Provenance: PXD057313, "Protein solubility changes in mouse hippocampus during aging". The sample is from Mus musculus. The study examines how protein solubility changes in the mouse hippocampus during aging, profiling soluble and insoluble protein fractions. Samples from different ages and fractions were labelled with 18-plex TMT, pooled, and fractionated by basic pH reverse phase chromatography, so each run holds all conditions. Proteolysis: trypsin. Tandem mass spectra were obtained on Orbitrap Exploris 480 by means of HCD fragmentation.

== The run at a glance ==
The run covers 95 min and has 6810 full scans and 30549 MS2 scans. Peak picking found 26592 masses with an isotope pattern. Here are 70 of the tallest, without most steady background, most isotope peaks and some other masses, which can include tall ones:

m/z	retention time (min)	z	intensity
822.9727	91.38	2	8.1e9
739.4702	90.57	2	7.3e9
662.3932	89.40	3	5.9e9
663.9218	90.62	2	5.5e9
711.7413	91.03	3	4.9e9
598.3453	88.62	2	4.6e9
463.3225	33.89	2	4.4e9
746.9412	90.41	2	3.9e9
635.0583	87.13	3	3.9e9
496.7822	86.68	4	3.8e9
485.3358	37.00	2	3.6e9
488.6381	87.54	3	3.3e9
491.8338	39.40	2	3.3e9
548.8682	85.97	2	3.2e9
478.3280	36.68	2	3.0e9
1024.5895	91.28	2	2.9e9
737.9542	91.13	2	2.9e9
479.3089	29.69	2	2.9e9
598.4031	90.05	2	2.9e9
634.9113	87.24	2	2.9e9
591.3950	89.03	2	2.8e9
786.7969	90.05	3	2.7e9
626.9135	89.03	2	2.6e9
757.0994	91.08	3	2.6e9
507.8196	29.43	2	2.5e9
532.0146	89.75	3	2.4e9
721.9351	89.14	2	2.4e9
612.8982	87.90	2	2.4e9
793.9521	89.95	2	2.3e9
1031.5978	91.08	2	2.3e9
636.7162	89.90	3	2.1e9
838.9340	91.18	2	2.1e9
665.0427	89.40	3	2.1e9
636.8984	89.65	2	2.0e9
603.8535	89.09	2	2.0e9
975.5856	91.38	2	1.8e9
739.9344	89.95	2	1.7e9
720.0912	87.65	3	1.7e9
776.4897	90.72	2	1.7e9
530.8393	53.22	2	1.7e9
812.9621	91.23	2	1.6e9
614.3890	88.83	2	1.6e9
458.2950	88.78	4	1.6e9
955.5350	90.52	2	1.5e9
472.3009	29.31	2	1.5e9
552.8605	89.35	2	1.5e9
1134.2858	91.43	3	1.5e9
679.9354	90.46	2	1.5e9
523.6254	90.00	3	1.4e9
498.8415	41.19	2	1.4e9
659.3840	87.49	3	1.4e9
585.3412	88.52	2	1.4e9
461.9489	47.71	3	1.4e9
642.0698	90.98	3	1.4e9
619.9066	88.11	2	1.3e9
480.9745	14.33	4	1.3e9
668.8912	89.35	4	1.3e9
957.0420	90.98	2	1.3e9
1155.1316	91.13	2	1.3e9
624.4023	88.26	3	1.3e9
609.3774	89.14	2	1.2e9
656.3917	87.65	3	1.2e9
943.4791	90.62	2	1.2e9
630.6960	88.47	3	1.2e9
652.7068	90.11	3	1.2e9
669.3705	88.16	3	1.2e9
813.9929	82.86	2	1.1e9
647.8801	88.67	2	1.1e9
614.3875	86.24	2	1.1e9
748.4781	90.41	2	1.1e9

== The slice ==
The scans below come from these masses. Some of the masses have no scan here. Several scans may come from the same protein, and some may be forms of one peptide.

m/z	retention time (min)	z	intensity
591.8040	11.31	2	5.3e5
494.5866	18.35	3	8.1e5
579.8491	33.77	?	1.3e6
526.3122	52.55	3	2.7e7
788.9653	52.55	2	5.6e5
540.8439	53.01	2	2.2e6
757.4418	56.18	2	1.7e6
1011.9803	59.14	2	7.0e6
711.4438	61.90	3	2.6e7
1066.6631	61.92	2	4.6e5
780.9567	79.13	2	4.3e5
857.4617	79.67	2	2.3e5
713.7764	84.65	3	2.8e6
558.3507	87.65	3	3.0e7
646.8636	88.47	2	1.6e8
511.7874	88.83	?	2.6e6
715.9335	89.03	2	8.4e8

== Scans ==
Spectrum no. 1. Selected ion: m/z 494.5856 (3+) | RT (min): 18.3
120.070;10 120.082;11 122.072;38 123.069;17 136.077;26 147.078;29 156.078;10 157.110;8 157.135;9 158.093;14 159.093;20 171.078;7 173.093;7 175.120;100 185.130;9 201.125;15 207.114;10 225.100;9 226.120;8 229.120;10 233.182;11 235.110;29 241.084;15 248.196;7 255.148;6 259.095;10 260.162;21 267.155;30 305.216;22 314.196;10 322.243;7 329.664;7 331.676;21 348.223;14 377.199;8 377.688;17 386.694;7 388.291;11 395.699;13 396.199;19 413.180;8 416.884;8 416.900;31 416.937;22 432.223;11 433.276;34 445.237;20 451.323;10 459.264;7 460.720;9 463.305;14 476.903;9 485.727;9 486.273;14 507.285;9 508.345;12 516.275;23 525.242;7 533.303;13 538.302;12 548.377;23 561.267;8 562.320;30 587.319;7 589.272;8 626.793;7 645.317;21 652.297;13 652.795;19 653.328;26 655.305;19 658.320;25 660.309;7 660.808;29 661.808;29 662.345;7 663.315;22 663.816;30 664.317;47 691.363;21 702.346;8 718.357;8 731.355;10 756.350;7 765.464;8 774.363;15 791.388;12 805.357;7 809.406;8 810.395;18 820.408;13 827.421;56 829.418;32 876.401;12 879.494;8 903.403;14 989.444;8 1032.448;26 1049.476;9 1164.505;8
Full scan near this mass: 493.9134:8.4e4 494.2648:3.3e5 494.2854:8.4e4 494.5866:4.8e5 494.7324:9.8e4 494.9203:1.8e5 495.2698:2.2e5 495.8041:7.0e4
Matches:
  [+304.2071]-QEEEEAMRR - confident
From: YTH domain-containing family protein 3 (Ythdf3, Q8BYK6)
Fragment ions:
175.120  y(1)
533.303  y(4)
267.155  y(4)++
662.345  y(5)
331.676  y(5)++
791.388  y(6)
396.199  y(6)++
460.720  y(7)++
1049.476  y(8)
525.242  y(8)++
433.276  b(1)
562.320  b(2)
691.363  b(3)
820.408  b(4)
157.110  y(1)-H2O
158.093  y(1)-NH3
314.196  y(2)-NH3
445.237  y(3)-NH3
516.275  y(4)-NH3
645.317  y(5)-NH3
774.363  y(6)-NH3
903.403  y(7)-NH3
1032.448  y(8)-NH3
305.216  intact tag

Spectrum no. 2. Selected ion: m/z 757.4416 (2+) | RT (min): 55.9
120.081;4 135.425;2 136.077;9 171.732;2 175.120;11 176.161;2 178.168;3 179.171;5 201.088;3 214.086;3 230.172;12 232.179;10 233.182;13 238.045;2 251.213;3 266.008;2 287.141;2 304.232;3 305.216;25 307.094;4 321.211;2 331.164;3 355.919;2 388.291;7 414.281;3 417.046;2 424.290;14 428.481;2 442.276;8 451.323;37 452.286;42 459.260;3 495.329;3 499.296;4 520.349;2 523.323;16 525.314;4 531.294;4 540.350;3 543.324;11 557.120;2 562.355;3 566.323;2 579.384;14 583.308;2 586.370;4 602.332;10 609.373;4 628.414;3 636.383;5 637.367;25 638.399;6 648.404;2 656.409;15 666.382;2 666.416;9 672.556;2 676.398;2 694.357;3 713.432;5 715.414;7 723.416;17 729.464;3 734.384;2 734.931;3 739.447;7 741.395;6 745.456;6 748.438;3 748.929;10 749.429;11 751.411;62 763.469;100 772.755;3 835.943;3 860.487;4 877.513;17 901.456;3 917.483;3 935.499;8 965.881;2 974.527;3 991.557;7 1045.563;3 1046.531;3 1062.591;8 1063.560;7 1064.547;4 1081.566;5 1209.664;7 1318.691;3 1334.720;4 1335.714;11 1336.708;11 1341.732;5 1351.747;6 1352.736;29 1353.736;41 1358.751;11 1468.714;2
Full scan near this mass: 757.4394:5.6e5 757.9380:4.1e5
Matches:
  [+304.2071]-FANNPSQK[+304.2071] - confident
From: ELAV-like protein 2 (Elavl2, Q60899) (or a close relative)
Fragment ions:
451.323  y(1)
579.384  y(2)
666.416  y(3)
763.469  y(4)
877.513  y(5)
991.557  y(6)
1062.591  y(7)
452.286  b(1)
523.323  b(2)
637.367  b(3)
751.411  b(4)
935.499  b(6)
1063.560  b(7)
562.355  y(2)-NH3
648.404  y(3)-H2O
745.456  y(4)-H2O
860.487  y(5)-NH3
974.527  y(6)-NH3
1045.563  y(7)-NH3
734.384  b(4)-NH3
917.483  b(6)-H2O
1046.531  b(7)-NH3
424.290  a(1)
495.329  a(2)
609.373  a(3)
723.416  a(4)
748.438  prec-H2O++
748.929  prec-NH3++
120.081  immonium F
305.216  intact tag
749.429  prec-NH3++ 13C

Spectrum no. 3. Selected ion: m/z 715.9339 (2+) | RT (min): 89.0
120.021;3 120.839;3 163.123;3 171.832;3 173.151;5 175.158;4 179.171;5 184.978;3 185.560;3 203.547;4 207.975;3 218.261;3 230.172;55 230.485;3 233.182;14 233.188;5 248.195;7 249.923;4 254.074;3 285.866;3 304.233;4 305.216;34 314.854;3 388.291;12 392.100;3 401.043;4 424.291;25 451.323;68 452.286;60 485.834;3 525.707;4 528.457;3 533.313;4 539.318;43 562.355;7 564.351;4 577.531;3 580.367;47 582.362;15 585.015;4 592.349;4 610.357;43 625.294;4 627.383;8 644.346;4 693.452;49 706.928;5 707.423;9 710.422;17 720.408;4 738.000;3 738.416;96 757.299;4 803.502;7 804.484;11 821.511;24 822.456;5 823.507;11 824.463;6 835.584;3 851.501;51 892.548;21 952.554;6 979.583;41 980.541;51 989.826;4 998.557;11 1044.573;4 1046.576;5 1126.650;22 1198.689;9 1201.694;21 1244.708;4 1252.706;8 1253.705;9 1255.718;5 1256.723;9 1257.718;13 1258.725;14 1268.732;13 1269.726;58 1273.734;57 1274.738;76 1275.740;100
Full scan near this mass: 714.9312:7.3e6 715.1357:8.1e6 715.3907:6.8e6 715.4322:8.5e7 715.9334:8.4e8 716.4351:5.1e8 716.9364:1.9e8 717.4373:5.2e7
Matches:
  [+304.2071]-FSAQLEK[+304.2071] - confident
From: Glycogen phosphorylase, brain form (Pygb, Q8CI94)
Fragment ions:
451.323  y(1)
580.367  y(2)
693.452  y(3)
821.511  y(4)
892.548  y(5)
979.583  y(6)
452.286  b(1)
539.318  b(2)
610.357  b(3)
738.416  b(4)
851.501  b(5)
980.541  b(6)
562.355  y(2)-H2O
803.502  y(4)-H2O
804.484  y(4)-NH3
592.349  b(3)-H2O
720.408  b(4)-H2O
424.291  a(1)
582.362  a(3)
710.422  a(4)
823.507  a(5)
952.554  a(6)
706.928  prec-H2O++
707.423  prec-NH3++
305.216  intact tag

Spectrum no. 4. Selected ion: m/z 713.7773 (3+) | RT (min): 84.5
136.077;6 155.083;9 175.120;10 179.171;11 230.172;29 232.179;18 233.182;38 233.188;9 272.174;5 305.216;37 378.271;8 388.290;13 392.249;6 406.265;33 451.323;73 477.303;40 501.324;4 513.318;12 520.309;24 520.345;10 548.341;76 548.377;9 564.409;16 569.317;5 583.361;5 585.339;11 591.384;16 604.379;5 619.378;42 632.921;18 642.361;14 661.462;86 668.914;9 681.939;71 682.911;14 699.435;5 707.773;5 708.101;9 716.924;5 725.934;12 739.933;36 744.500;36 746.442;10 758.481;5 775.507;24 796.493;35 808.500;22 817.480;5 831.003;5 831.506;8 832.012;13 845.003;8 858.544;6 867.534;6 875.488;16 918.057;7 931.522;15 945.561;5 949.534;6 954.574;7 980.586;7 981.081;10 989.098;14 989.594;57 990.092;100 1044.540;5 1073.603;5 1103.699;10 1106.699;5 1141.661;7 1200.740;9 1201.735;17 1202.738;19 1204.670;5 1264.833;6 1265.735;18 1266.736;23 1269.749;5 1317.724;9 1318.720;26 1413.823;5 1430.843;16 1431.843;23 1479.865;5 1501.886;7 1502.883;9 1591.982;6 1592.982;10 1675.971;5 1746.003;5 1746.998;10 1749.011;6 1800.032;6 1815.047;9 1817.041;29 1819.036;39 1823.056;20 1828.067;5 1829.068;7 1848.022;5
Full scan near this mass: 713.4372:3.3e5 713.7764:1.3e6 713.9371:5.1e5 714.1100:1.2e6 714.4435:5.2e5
Matches:
  [+304.2071]-TAAPTEGK[+304.2071]NPLK[+304.2071] - confident
From: RNA-binding protein 15 (Rbm15, Q0VBL3)
Fragment ions:
451.323  y(1)
564.409  y(2)
661.462  y(3)
775.507  y(4)
1264.833  y(6)
632.921  y(6)++
1591.982  y(9)
796.493  y(9)++
832.012  y(10)++
867.534  y(11)++
406.265  b(1)
477.303  b(2)
548.341  b(3)
746.442  b(5)
875.488  b(6)
682.911  b(8)++
739.933  b(9)++
845.003  b(11)++
758.481  y(4)-NH3
378.271  a(1)
520.345  a(3)
707.773  prec-H2O+++
708.101  prec-NH3+++
604.379  internal GK[+304.2071]N
619.378  internal EGK[+304.2071]
817.480  internal PTEGK[+304.2071]
931.522  internal PTEGK[+304.2071]N
305.216  intact tag
1592.982  y(9) 13C

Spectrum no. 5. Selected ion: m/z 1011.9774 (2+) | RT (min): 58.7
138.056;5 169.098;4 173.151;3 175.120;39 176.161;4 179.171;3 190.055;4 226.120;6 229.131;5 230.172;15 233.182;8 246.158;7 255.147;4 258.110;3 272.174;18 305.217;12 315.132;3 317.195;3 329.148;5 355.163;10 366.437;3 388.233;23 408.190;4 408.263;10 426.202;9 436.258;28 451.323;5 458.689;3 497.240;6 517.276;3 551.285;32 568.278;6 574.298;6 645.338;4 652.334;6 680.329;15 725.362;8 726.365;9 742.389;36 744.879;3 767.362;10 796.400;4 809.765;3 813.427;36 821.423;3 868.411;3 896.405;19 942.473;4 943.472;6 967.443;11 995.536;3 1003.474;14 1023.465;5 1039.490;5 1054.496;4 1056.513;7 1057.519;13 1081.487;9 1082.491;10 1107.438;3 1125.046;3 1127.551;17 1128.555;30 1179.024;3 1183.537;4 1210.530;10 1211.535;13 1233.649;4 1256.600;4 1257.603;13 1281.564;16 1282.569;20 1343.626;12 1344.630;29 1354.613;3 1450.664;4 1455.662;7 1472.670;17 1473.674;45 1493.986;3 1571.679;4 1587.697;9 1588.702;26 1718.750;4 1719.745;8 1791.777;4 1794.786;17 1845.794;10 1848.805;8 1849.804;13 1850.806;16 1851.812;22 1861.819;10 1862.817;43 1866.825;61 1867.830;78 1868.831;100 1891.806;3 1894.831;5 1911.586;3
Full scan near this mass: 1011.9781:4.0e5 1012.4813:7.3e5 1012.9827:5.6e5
Matches:
  [+304.2071]-MDESEANEAPAGEAAAR - confident
From: Oxidation resistance protein 1 (Oxr1, Q4KMM3)
Fragment ions:
175.120  y(1)
246.158  y(2)
317.195  y(3)
388.233  y(4)
517.276  y(5)
574.298  y(6)
645.338  y(7)
742.389  y(8)
813.427  y(9)
942.473  y(10)
1056.513  y(11)
1127.551  y(12)
1256.600  y(13)
1343.626  y(14)
1472.670  y(15)
1587.697  y(16)
436.258  b(1)
551.285  b(2)
680.329  b(3)
767.362  b(4)
896.405  b(5)
967.443  b(6)
1081.487  b(7)
1210.530  b(8)
1281.564  b(9)
229.131  y(2)-NH3
725.362  y(8)-NH3
796.400  y(9)-NH3
1039.490  y(11)-NH3
408.263  a(1)
652.334  a(3)
868.411  a(5)
1003.474  prec-NH3++
226.120  internal PAG
258.110  internal AGE
315.132  internal EAN
329.148  internal AGEA
355.163  internal PAGE
426.202  internal PAGEA
497.240  internal PAGEAA
305.217  intact tag
1082.491  b(7) 13C
1211.535  b(8) 13C
1282.569  b(9) 13C

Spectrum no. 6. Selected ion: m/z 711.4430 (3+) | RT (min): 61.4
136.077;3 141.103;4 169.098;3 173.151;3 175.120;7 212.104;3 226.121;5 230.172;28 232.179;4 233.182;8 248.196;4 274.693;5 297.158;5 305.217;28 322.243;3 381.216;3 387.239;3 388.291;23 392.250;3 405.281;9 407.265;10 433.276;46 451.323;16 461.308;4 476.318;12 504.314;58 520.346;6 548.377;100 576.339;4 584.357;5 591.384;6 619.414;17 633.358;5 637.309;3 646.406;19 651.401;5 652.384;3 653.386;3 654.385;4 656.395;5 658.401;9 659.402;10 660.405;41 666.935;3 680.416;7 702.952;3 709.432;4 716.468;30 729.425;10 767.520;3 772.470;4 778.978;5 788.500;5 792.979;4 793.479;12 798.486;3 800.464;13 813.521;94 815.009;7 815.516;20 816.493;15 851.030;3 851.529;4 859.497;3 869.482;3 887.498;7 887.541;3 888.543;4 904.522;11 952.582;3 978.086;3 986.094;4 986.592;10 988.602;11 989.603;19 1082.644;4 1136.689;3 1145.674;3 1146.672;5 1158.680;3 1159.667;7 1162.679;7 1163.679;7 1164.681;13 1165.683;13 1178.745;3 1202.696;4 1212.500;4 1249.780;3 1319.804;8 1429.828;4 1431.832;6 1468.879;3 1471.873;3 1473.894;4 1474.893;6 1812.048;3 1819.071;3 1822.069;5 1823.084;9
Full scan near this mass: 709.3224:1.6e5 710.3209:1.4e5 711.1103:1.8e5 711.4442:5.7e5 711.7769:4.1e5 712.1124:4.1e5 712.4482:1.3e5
Matches:
  [+304.2071]-QAPQASK[+304.2071]PPAPK[+304.2071] - confident
From: Oxidation resistance protein 1 (Oxr1, Q4KMM3)
Fragment ions:
451.323  y(1)
548.377  y(2)
274.693  y(2)++
619.414  y(3)
716.468  y(4)
813.521  y(5)
407.265  y(5)++
666.935  y(7)++
815.009  y(10)++
433.276  b(1)
504.314  b(2)
729.425  b(4)
800.464  b(5)
887.498  b(6)
1319.804  b(7)
660.405  b(7)++
792.979  b(10)++
869.482  b(6)-H2O
651.401  b(7)-H2O++
405.281  a(1)
476.318  a(2)
772.470  a(5)
859.497  a(6)
141.103  internal AP-CO
169.098  internal AP
226.121  internal PQ
297.158  internal APQ
520.346  internal SK[+304.2071]
591.384  internal ASK[+304.2071]
816.493  internal PQASK[+304.2071]
305.217  intact tag

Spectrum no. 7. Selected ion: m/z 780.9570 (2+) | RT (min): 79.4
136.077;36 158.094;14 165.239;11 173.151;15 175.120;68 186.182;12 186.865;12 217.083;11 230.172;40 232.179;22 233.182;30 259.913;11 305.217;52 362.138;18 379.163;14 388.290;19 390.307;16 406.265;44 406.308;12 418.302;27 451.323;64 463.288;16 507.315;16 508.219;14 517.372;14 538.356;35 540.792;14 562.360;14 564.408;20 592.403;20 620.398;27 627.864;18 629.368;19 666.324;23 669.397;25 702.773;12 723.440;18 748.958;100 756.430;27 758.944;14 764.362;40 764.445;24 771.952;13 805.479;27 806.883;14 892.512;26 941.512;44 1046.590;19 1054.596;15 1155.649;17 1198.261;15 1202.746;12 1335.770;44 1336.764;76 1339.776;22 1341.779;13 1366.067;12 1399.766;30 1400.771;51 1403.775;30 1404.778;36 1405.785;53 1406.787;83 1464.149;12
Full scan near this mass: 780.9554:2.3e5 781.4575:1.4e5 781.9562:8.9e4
Matches:
  [+304.2071]-TTLGQSMSK[+304.2071] - confident
From: Kinesin-like protein KIF1B (Kif1b, Q60575)
Fragment ions:
451.323  y(1)
538.356  y(2)
669.397  y(3)
756.430  y(4)
941.512  y(6)
1054.596  y(7)
1155.649  y(8)
406.265  b(1)
507.315  b(2)
620.398  b(3)
805.479  b(5)
892.512  b(6)
592.403  a(3)
771.952  prec-H2O++
305.217  intact tag

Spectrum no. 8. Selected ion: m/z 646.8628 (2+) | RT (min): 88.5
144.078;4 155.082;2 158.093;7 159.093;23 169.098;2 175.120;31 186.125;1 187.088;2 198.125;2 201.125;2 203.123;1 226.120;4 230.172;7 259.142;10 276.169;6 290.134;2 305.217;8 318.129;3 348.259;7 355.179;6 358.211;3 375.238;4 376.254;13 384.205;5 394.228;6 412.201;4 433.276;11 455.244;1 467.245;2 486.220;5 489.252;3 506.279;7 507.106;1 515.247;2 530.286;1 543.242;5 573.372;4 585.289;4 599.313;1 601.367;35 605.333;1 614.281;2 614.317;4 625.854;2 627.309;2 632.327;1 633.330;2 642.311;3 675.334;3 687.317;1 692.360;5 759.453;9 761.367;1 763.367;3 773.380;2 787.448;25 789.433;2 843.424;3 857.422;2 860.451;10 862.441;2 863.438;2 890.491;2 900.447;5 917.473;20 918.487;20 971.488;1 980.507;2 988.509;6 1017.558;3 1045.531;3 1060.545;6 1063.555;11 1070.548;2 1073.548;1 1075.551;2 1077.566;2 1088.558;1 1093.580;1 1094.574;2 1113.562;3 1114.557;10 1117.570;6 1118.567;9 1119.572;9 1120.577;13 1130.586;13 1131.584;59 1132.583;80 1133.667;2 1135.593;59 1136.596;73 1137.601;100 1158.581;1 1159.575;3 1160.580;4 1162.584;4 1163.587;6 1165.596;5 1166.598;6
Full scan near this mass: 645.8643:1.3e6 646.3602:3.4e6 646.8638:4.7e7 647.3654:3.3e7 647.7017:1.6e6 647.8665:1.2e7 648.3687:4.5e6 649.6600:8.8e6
Matches:
  [+304.2071]-AGPAWMVTR - confident
From: Microtubule-associated protein 6 (Map6, Q7TSJ2)
Fragment ions:
175.120  y(1)
276.169  y(2)
375.238  y(3)
506.279  y(4)
692.360  y(5)
860.451  y(7)
917.473  y(8)
376.254  b(1)
433.276  b(2)
601.367  b(4)
787.448  b(5)
918.487  b(6)
1017.558  b(7)
158.093  y(1)-NH3
259.142  y(2)-NH3
358.211  y(3)-NH3
489.252  y(4)-NH3
675.334  y(5)-NH3
843.424  y(7)-NH3
900.447  y(8)-NH3
348.259  a(1)
573.372  a(4)
759.453  a(5)
890.491  a(6)
226.120  internal GPA
355.179  internal PAW
412.201  internal GPAW
486.220  internal PAWM
585.289  internal PAWMV
159.093  immonium W
305.217  intact tag

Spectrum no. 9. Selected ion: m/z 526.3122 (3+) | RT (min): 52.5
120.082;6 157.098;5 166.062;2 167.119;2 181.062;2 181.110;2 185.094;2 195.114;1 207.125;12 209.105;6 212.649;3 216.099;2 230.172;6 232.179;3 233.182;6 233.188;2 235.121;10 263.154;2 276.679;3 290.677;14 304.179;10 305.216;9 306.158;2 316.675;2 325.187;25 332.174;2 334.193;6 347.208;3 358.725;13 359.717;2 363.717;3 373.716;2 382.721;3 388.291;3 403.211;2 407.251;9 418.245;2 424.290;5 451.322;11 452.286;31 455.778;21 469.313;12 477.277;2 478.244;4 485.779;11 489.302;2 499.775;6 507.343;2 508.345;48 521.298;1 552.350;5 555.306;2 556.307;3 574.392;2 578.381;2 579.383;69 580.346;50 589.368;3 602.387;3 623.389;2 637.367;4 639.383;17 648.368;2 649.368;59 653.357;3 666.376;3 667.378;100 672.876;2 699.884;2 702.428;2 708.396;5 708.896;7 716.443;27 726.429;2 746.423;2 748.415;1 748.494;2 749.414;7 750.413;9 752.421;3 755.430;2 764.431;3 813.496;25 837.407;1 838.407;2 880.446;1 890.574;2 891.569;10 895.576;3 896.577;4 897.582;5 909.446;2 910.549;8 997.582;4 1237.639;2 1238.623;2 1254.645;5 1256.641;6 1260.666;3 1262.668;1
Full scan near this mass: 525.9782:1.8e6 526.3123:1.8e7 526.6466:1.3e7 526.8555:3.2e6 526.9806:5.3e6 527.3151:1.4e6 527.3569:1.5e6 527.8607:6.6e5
Matches:
  [+304.2071]-FQSPPHAGK[+304.2071] - confident
From: Sickle tail protein (Skt, A2AQ25)
Fragment ions:
451.322  y(1)
508.345  y(2)
579.383  y(3)
716.443  y(4)
358.725  y(4)++
813.496  y(5)
407.251  y(5)++
910.549  y(6)
455.778  y(6)++
997.582  y(7)
452.286  b(1)
580.346  b(2)
667.378  b(3)
764.431  b(4)
499.775  b(6)++
649.368  b(3)-H2O
746.423  b(4)-H2O
424.290  a(1)
552.350  a(2)
639.383  a(3)
157.098  internal SP-CO
167.119  internal PP-CO
181.110  internal HA-CO
185.094  internal SP
195.114  internal PP
207.125  internal PH-CO
209.105  internal HA
216.099  internal QS
235.121  internal PH
306.158  internal PHA
332.174  internal PPH
403.211  internal PPHA
120.082  immonium F
305.216  intact tag

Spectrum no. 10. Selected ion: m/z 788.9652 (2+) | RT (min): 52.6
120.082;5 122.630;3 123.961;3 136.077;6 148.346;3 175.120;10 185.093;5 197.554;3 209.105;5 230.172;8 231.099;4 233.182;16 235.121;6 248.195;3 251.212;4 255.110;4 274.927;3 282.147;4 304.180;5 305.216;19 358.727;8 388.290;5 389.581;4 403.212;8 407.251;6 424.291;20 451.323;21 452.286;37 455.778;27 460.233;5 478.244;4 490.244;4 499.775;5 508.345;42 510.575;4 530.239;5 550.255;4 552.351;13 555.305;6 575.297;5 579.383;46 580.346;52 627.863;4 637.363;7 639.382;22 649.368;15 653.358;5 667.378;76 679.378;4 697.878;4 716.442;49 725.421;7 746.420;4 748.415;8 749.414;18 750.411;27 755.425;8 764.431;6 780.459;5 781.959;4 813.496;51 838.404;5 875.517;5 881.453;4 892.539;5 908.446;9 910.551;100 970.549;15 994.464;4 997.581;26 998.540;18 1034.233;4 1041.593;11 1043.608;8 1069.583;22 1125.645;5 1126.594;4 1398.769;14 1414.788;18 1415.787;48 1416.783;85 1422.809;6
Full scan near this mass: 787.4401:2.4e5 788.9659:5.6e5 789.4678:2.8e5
Same neutral mass as scan 9, at another charge and at about the same time. Recurring here: that scan's y(3), y(4), y(4)++, y(5), y(5)++, y(6), y(6)++ and y(7).
Matches:
  [+304.2071]-FQSPPHAGK[+304.2071] - confident
From: Sickle tail protein (Skt, A2AQ25)
Fragment ions:
451.323  y(1)
508.345  y(2)
579.383  y(3)
716.442  y(4)
358.727  y(4)++
813.496  y(5)
407.251  y(5)++
910.551  y(6)
455.778  y(6)++
997.581  y(7)
1125.645  y(8)
452.286  b(1)
580.346  b(2)
667.378  b(3)
764.431  b(4)
998.540  b(6)
499.775  b(6)++
1069.583  b(7)
649.368  b(3)-H2O
746.420  b(4)-H2O
424.291  a(1)
552.351  a(2)
639.382  a(3)
970.549  a(6)
1041.593  a(7)
185.093  internal SP
209.105  internal HA
235.121  internal PH
282.147  internal SPP
403.212  internal PPHA
460.233  internal PPHAG
120.082  immonium F
305.216  intact tag

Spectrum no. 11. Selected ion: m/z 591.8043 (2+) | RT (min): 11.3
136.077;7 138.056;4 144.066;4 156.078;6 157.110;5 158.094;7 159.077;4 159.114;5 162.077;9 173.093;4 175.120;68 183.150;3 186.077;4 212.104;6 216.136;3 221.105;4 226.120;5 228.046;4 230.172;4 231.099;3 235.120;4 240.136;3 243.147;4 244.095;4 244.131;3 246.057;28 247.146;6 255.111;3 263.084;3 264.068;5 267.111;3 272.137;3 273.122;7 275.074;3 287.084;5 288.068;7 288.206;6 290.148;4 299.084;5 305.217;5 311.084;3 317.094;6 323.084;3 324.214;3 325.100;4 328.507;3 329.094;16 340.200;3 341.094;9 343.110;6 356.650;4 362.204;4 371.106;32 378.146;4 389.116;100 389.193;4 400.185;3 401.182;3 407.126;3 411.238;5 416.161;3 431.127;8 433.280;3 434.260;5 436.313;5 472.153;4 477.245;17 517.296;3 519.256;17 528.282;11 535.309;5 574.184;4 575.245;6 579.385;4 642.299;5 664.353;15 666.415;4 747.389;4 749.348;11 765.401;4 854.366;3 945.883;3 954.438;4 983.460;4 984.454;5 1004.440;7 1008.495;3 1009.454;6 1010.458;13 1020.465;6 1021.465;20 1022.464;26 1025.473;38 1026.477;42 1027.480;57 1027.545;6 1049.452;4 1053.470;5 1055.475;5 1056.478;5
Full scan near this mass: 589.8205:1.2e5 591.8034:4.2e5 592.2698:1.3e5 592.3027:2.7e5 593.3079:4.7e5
Matches:
  [+304.2071]-ETETQDR - confident
From: Sphingomyelin phosphodiesterase 2 (Smpd2, O70572)
Fragment ions:
175.120  y(1)
290.148  y(2)
519.256  y(4)
749.348  y(6)
434.260  b(1)
535.309  b(2)
664.353  b(3)
765.401  b(4)
1008.495  b(6)
157.110  y(1)-H2O
158.094  y(1)-NH3
272.137  y(2)-H2O
273.122  y(2)-NH3
401.182  y(3)-NH3
517.296  b(2)-H2O
747.389  b(4)-H2O
305.217  intact tag

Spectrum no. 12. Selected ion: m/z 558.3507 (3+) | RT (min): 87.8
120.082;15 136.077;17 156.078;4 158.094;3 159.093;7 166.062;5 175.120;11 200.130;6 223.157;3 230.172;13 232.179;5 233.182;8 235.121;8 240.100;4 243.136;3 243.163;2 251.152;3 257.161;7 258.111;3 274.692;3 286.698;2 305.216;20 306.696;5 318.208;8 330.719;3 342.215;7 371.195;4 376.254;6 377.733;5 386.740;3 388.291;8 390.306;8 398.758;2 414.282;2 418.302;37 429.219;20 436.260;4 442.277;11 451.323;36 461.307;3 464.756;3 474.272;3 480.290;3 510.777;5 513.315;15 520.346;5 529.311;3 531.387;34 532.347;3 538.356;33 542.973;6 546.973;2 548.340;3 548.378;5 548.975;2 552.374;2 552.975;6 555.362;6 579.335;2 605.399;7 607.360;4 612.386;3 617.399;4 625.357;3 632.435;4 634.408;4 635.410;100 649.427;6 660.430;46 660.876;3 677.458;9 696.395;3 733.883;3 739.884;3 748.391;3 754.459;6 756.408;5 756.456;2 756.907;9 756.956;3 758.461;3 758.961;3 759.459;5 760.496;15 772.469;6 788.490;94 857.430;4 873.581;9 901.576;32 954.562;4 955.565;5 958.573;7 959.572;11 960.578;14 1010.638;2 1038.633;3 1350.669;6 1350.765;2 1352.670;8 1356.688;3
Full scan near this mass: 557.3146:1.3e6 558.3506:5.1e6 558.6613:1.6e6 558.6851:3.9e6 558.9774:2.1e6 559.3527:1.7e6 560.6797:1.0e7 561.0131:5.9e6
Matches:
  [+304.2071]-LIEQIHPSK[+304.2071] - confident
From: Serine/threonine-protein phosphatase 6 regulatory subunit 1 (Ppp6r1, Q7TSI3)
Fragment ions:
451.323  y(1)
538.356  y(2)
635.410  y(3)
318.208  y(3)++
772.469  y(4)
386.740  y(4)++
418.302  b(1)
531.387  b(2)
660.430  b(3)
788.490  b(4)
901.576  b(5)
1038.633  b(6)
520.346  y(2)-H2O
617.399  y(3)-H2O
754.459  y(4)-H2O
377.733  y(4)-H2O++
390.306  a(1)
632.435  a(3)
760.496  a(4)
873.581  a(5)
1010.638  a(6)
223.157  internal IH-CO
235.121  internal HP
240.100  internal EQ-H2O
243.136  internal IE
251.152  internal IH
258.111  internal EQ
371.195  internal IEQ
305.216  intact tag

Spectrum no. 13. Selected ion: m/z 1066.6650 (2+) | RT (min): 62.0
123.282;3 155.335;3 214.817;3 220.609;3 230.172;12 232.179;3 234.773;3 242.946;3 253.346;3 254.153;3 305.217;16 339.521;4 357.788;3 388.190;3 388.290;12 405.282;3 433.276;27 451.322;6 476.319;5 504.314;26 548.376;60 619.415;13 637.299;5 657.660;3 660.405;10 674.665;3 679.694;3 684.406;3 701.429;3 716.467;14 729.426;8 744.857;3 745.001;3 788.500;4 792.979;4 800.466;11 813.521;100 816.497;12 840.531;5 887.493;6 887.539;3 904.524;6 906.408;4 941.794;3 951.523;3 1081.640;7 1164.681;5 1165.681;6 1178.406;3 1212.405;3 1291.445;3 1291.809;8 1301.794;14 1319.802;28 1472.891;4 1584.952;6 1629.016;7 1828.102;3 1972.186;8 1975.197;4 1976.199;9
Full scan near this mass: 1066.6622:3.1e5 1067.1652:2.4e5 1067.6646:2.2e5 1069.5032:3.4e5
The same neutral mass as scan 6, in a different charge state. Shared peaks include scan 6's b(7), b(7)++, b(10)++, y(1), y(2), y(3), y(4) and y(5).
Matches:
  [+304.2071]-QAPQASK[+304.2071]PPAPK[+304.2071] - confident
From: Oxidation resistance protein 1 (Oxr1, Q4KMM3)
Fragment ions:
451.322  y(1)
548.376  y(2)
619.415  y(3)
716.467  y(4)
813.521  y(5)
1629.016  y(10)
433.276  b(1)
504.314  b(2)
729.426  b(4)
800.466  b(5)
887.493  b(6)
1319.802  b(7)
660.405  b(7)++
1584.952  b(10)
792.979  b(10)++
1301.794  b(7)-H2O
405.282  a(1)
476.319  a(2)
701.429  a(4)
1291.809  a(7)
816.497  internal PQASK[+304.2071]
305.217  intact tag

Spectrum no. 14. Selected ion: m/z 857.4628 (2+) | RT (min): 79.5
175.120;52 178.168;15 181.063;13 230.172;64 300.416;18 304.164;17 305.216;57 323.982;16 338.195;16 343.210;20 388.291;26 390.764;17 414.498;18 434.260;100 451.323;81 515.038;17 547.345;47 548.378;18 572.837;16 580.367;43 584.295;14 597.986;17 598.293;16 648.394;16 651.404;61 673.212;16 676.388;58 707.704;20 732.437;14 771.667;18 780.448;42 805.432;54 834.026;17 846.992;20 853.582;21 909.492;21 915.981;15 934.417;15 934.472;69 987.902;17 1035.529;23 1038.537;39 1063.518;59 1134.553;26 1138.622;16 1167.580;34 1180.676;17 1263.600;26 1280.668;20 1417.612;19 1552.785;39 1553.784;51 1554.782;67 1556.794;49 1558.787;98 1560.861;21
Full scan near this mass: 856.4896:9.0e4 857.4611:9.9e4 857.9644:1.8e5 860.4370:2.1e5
Matches:
  [+304.2071]-ELEEEEAEK[+304.2071] - confident
From: Phosducin-like protein 3 (Pdcl3, Q8BVF2)
Fragment ions:
451.323  y(1)
580.367  y(2)
651.404  y(3)
780.448  y(4)
909.492  y(5)
1038.537  y(6)
1167.580  y(7)
584.295  y(7)++
1280.668  y(8)
434.260  b(1)
547.345  b(2)
676.388  b(3)
805.432  b(4)
934.472  b(5)
1063.518  b(6)
1134.553  b(7)
1263.600  b(8)
648.394  a(3)
1035.529  a(6)
305.216  intact tag

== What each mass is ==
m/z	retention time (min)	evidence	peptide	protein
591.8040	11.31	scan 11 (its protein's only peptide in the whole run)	[+304.2071]-ETETQDR	Smpd2 (rests on one peptide)
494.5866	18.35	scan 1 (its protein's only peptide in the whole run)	[+304.2071]-QEEEEAMRR	Ythdf3 (rests on one peptide)
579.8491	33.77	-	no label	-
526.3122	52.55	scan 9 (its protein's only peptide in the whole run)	[+304.2071]-FQSPPHAGK[+304.2071]	Skt (rests on one peptide)
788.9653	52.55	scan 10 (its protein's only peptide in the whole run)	[+304.2071]-FQSPPHAGK[+304.2071]	Skt (rests on one peptide)
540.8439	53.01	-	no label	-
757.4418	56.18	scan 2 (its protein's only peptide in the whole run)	[+304.2071]-FANNPSQK[+304.2071]	Elavl2 (or a close relative) (rests on one peptide)
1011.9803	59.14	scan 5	[+304.2071]-MDESEANEAPAGEAAAR	Oxr1
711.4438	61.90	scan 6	[+304.2071]-QAPQASK[+304.2071]PPAPK[+304.2071]	Oxr1
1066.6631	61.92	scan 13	[+304.2071]-QAPQASK[+304.2071]PPAPK[+304.2071]	Oxr1
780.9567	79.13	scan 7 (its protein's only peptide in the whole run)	[+304.2071]-TTLGQSMSK[+304.2071]	Kif1b (rests on one peptide)
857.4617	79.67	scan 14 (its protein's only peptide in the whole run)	[+304.2071]-ELEEEEAEK[+304.2071]	Pdcl3 (rests on one peptide)
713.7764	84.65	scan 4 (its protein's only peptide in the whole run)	[+304.2071]-TAAPTEGK[+304.2071]NPLK[+304.2071]	Rbm15 (rests on one peptide)
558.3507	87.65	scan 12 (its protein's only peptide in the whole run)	[+304.2071]-LIEQIHPSK[+304.2071]	Ppp6r1 (rests on one peptide)
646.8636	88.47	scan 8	[+304.2071]-AGPAWMVTR	Map6
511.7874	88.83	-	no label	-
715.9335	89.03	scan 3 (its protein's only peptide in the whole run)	[+304.2071]-FSAQLEK[+304.2071]	Pygb (rests on one peptide)

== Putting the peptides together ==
- Scans 5, 6 and 13: 2 peptides of Oxidation resistance protein 1 (Oxr1, Q4KMM3). These scans cover residues 32-43 and 626-642 of its 866 residues.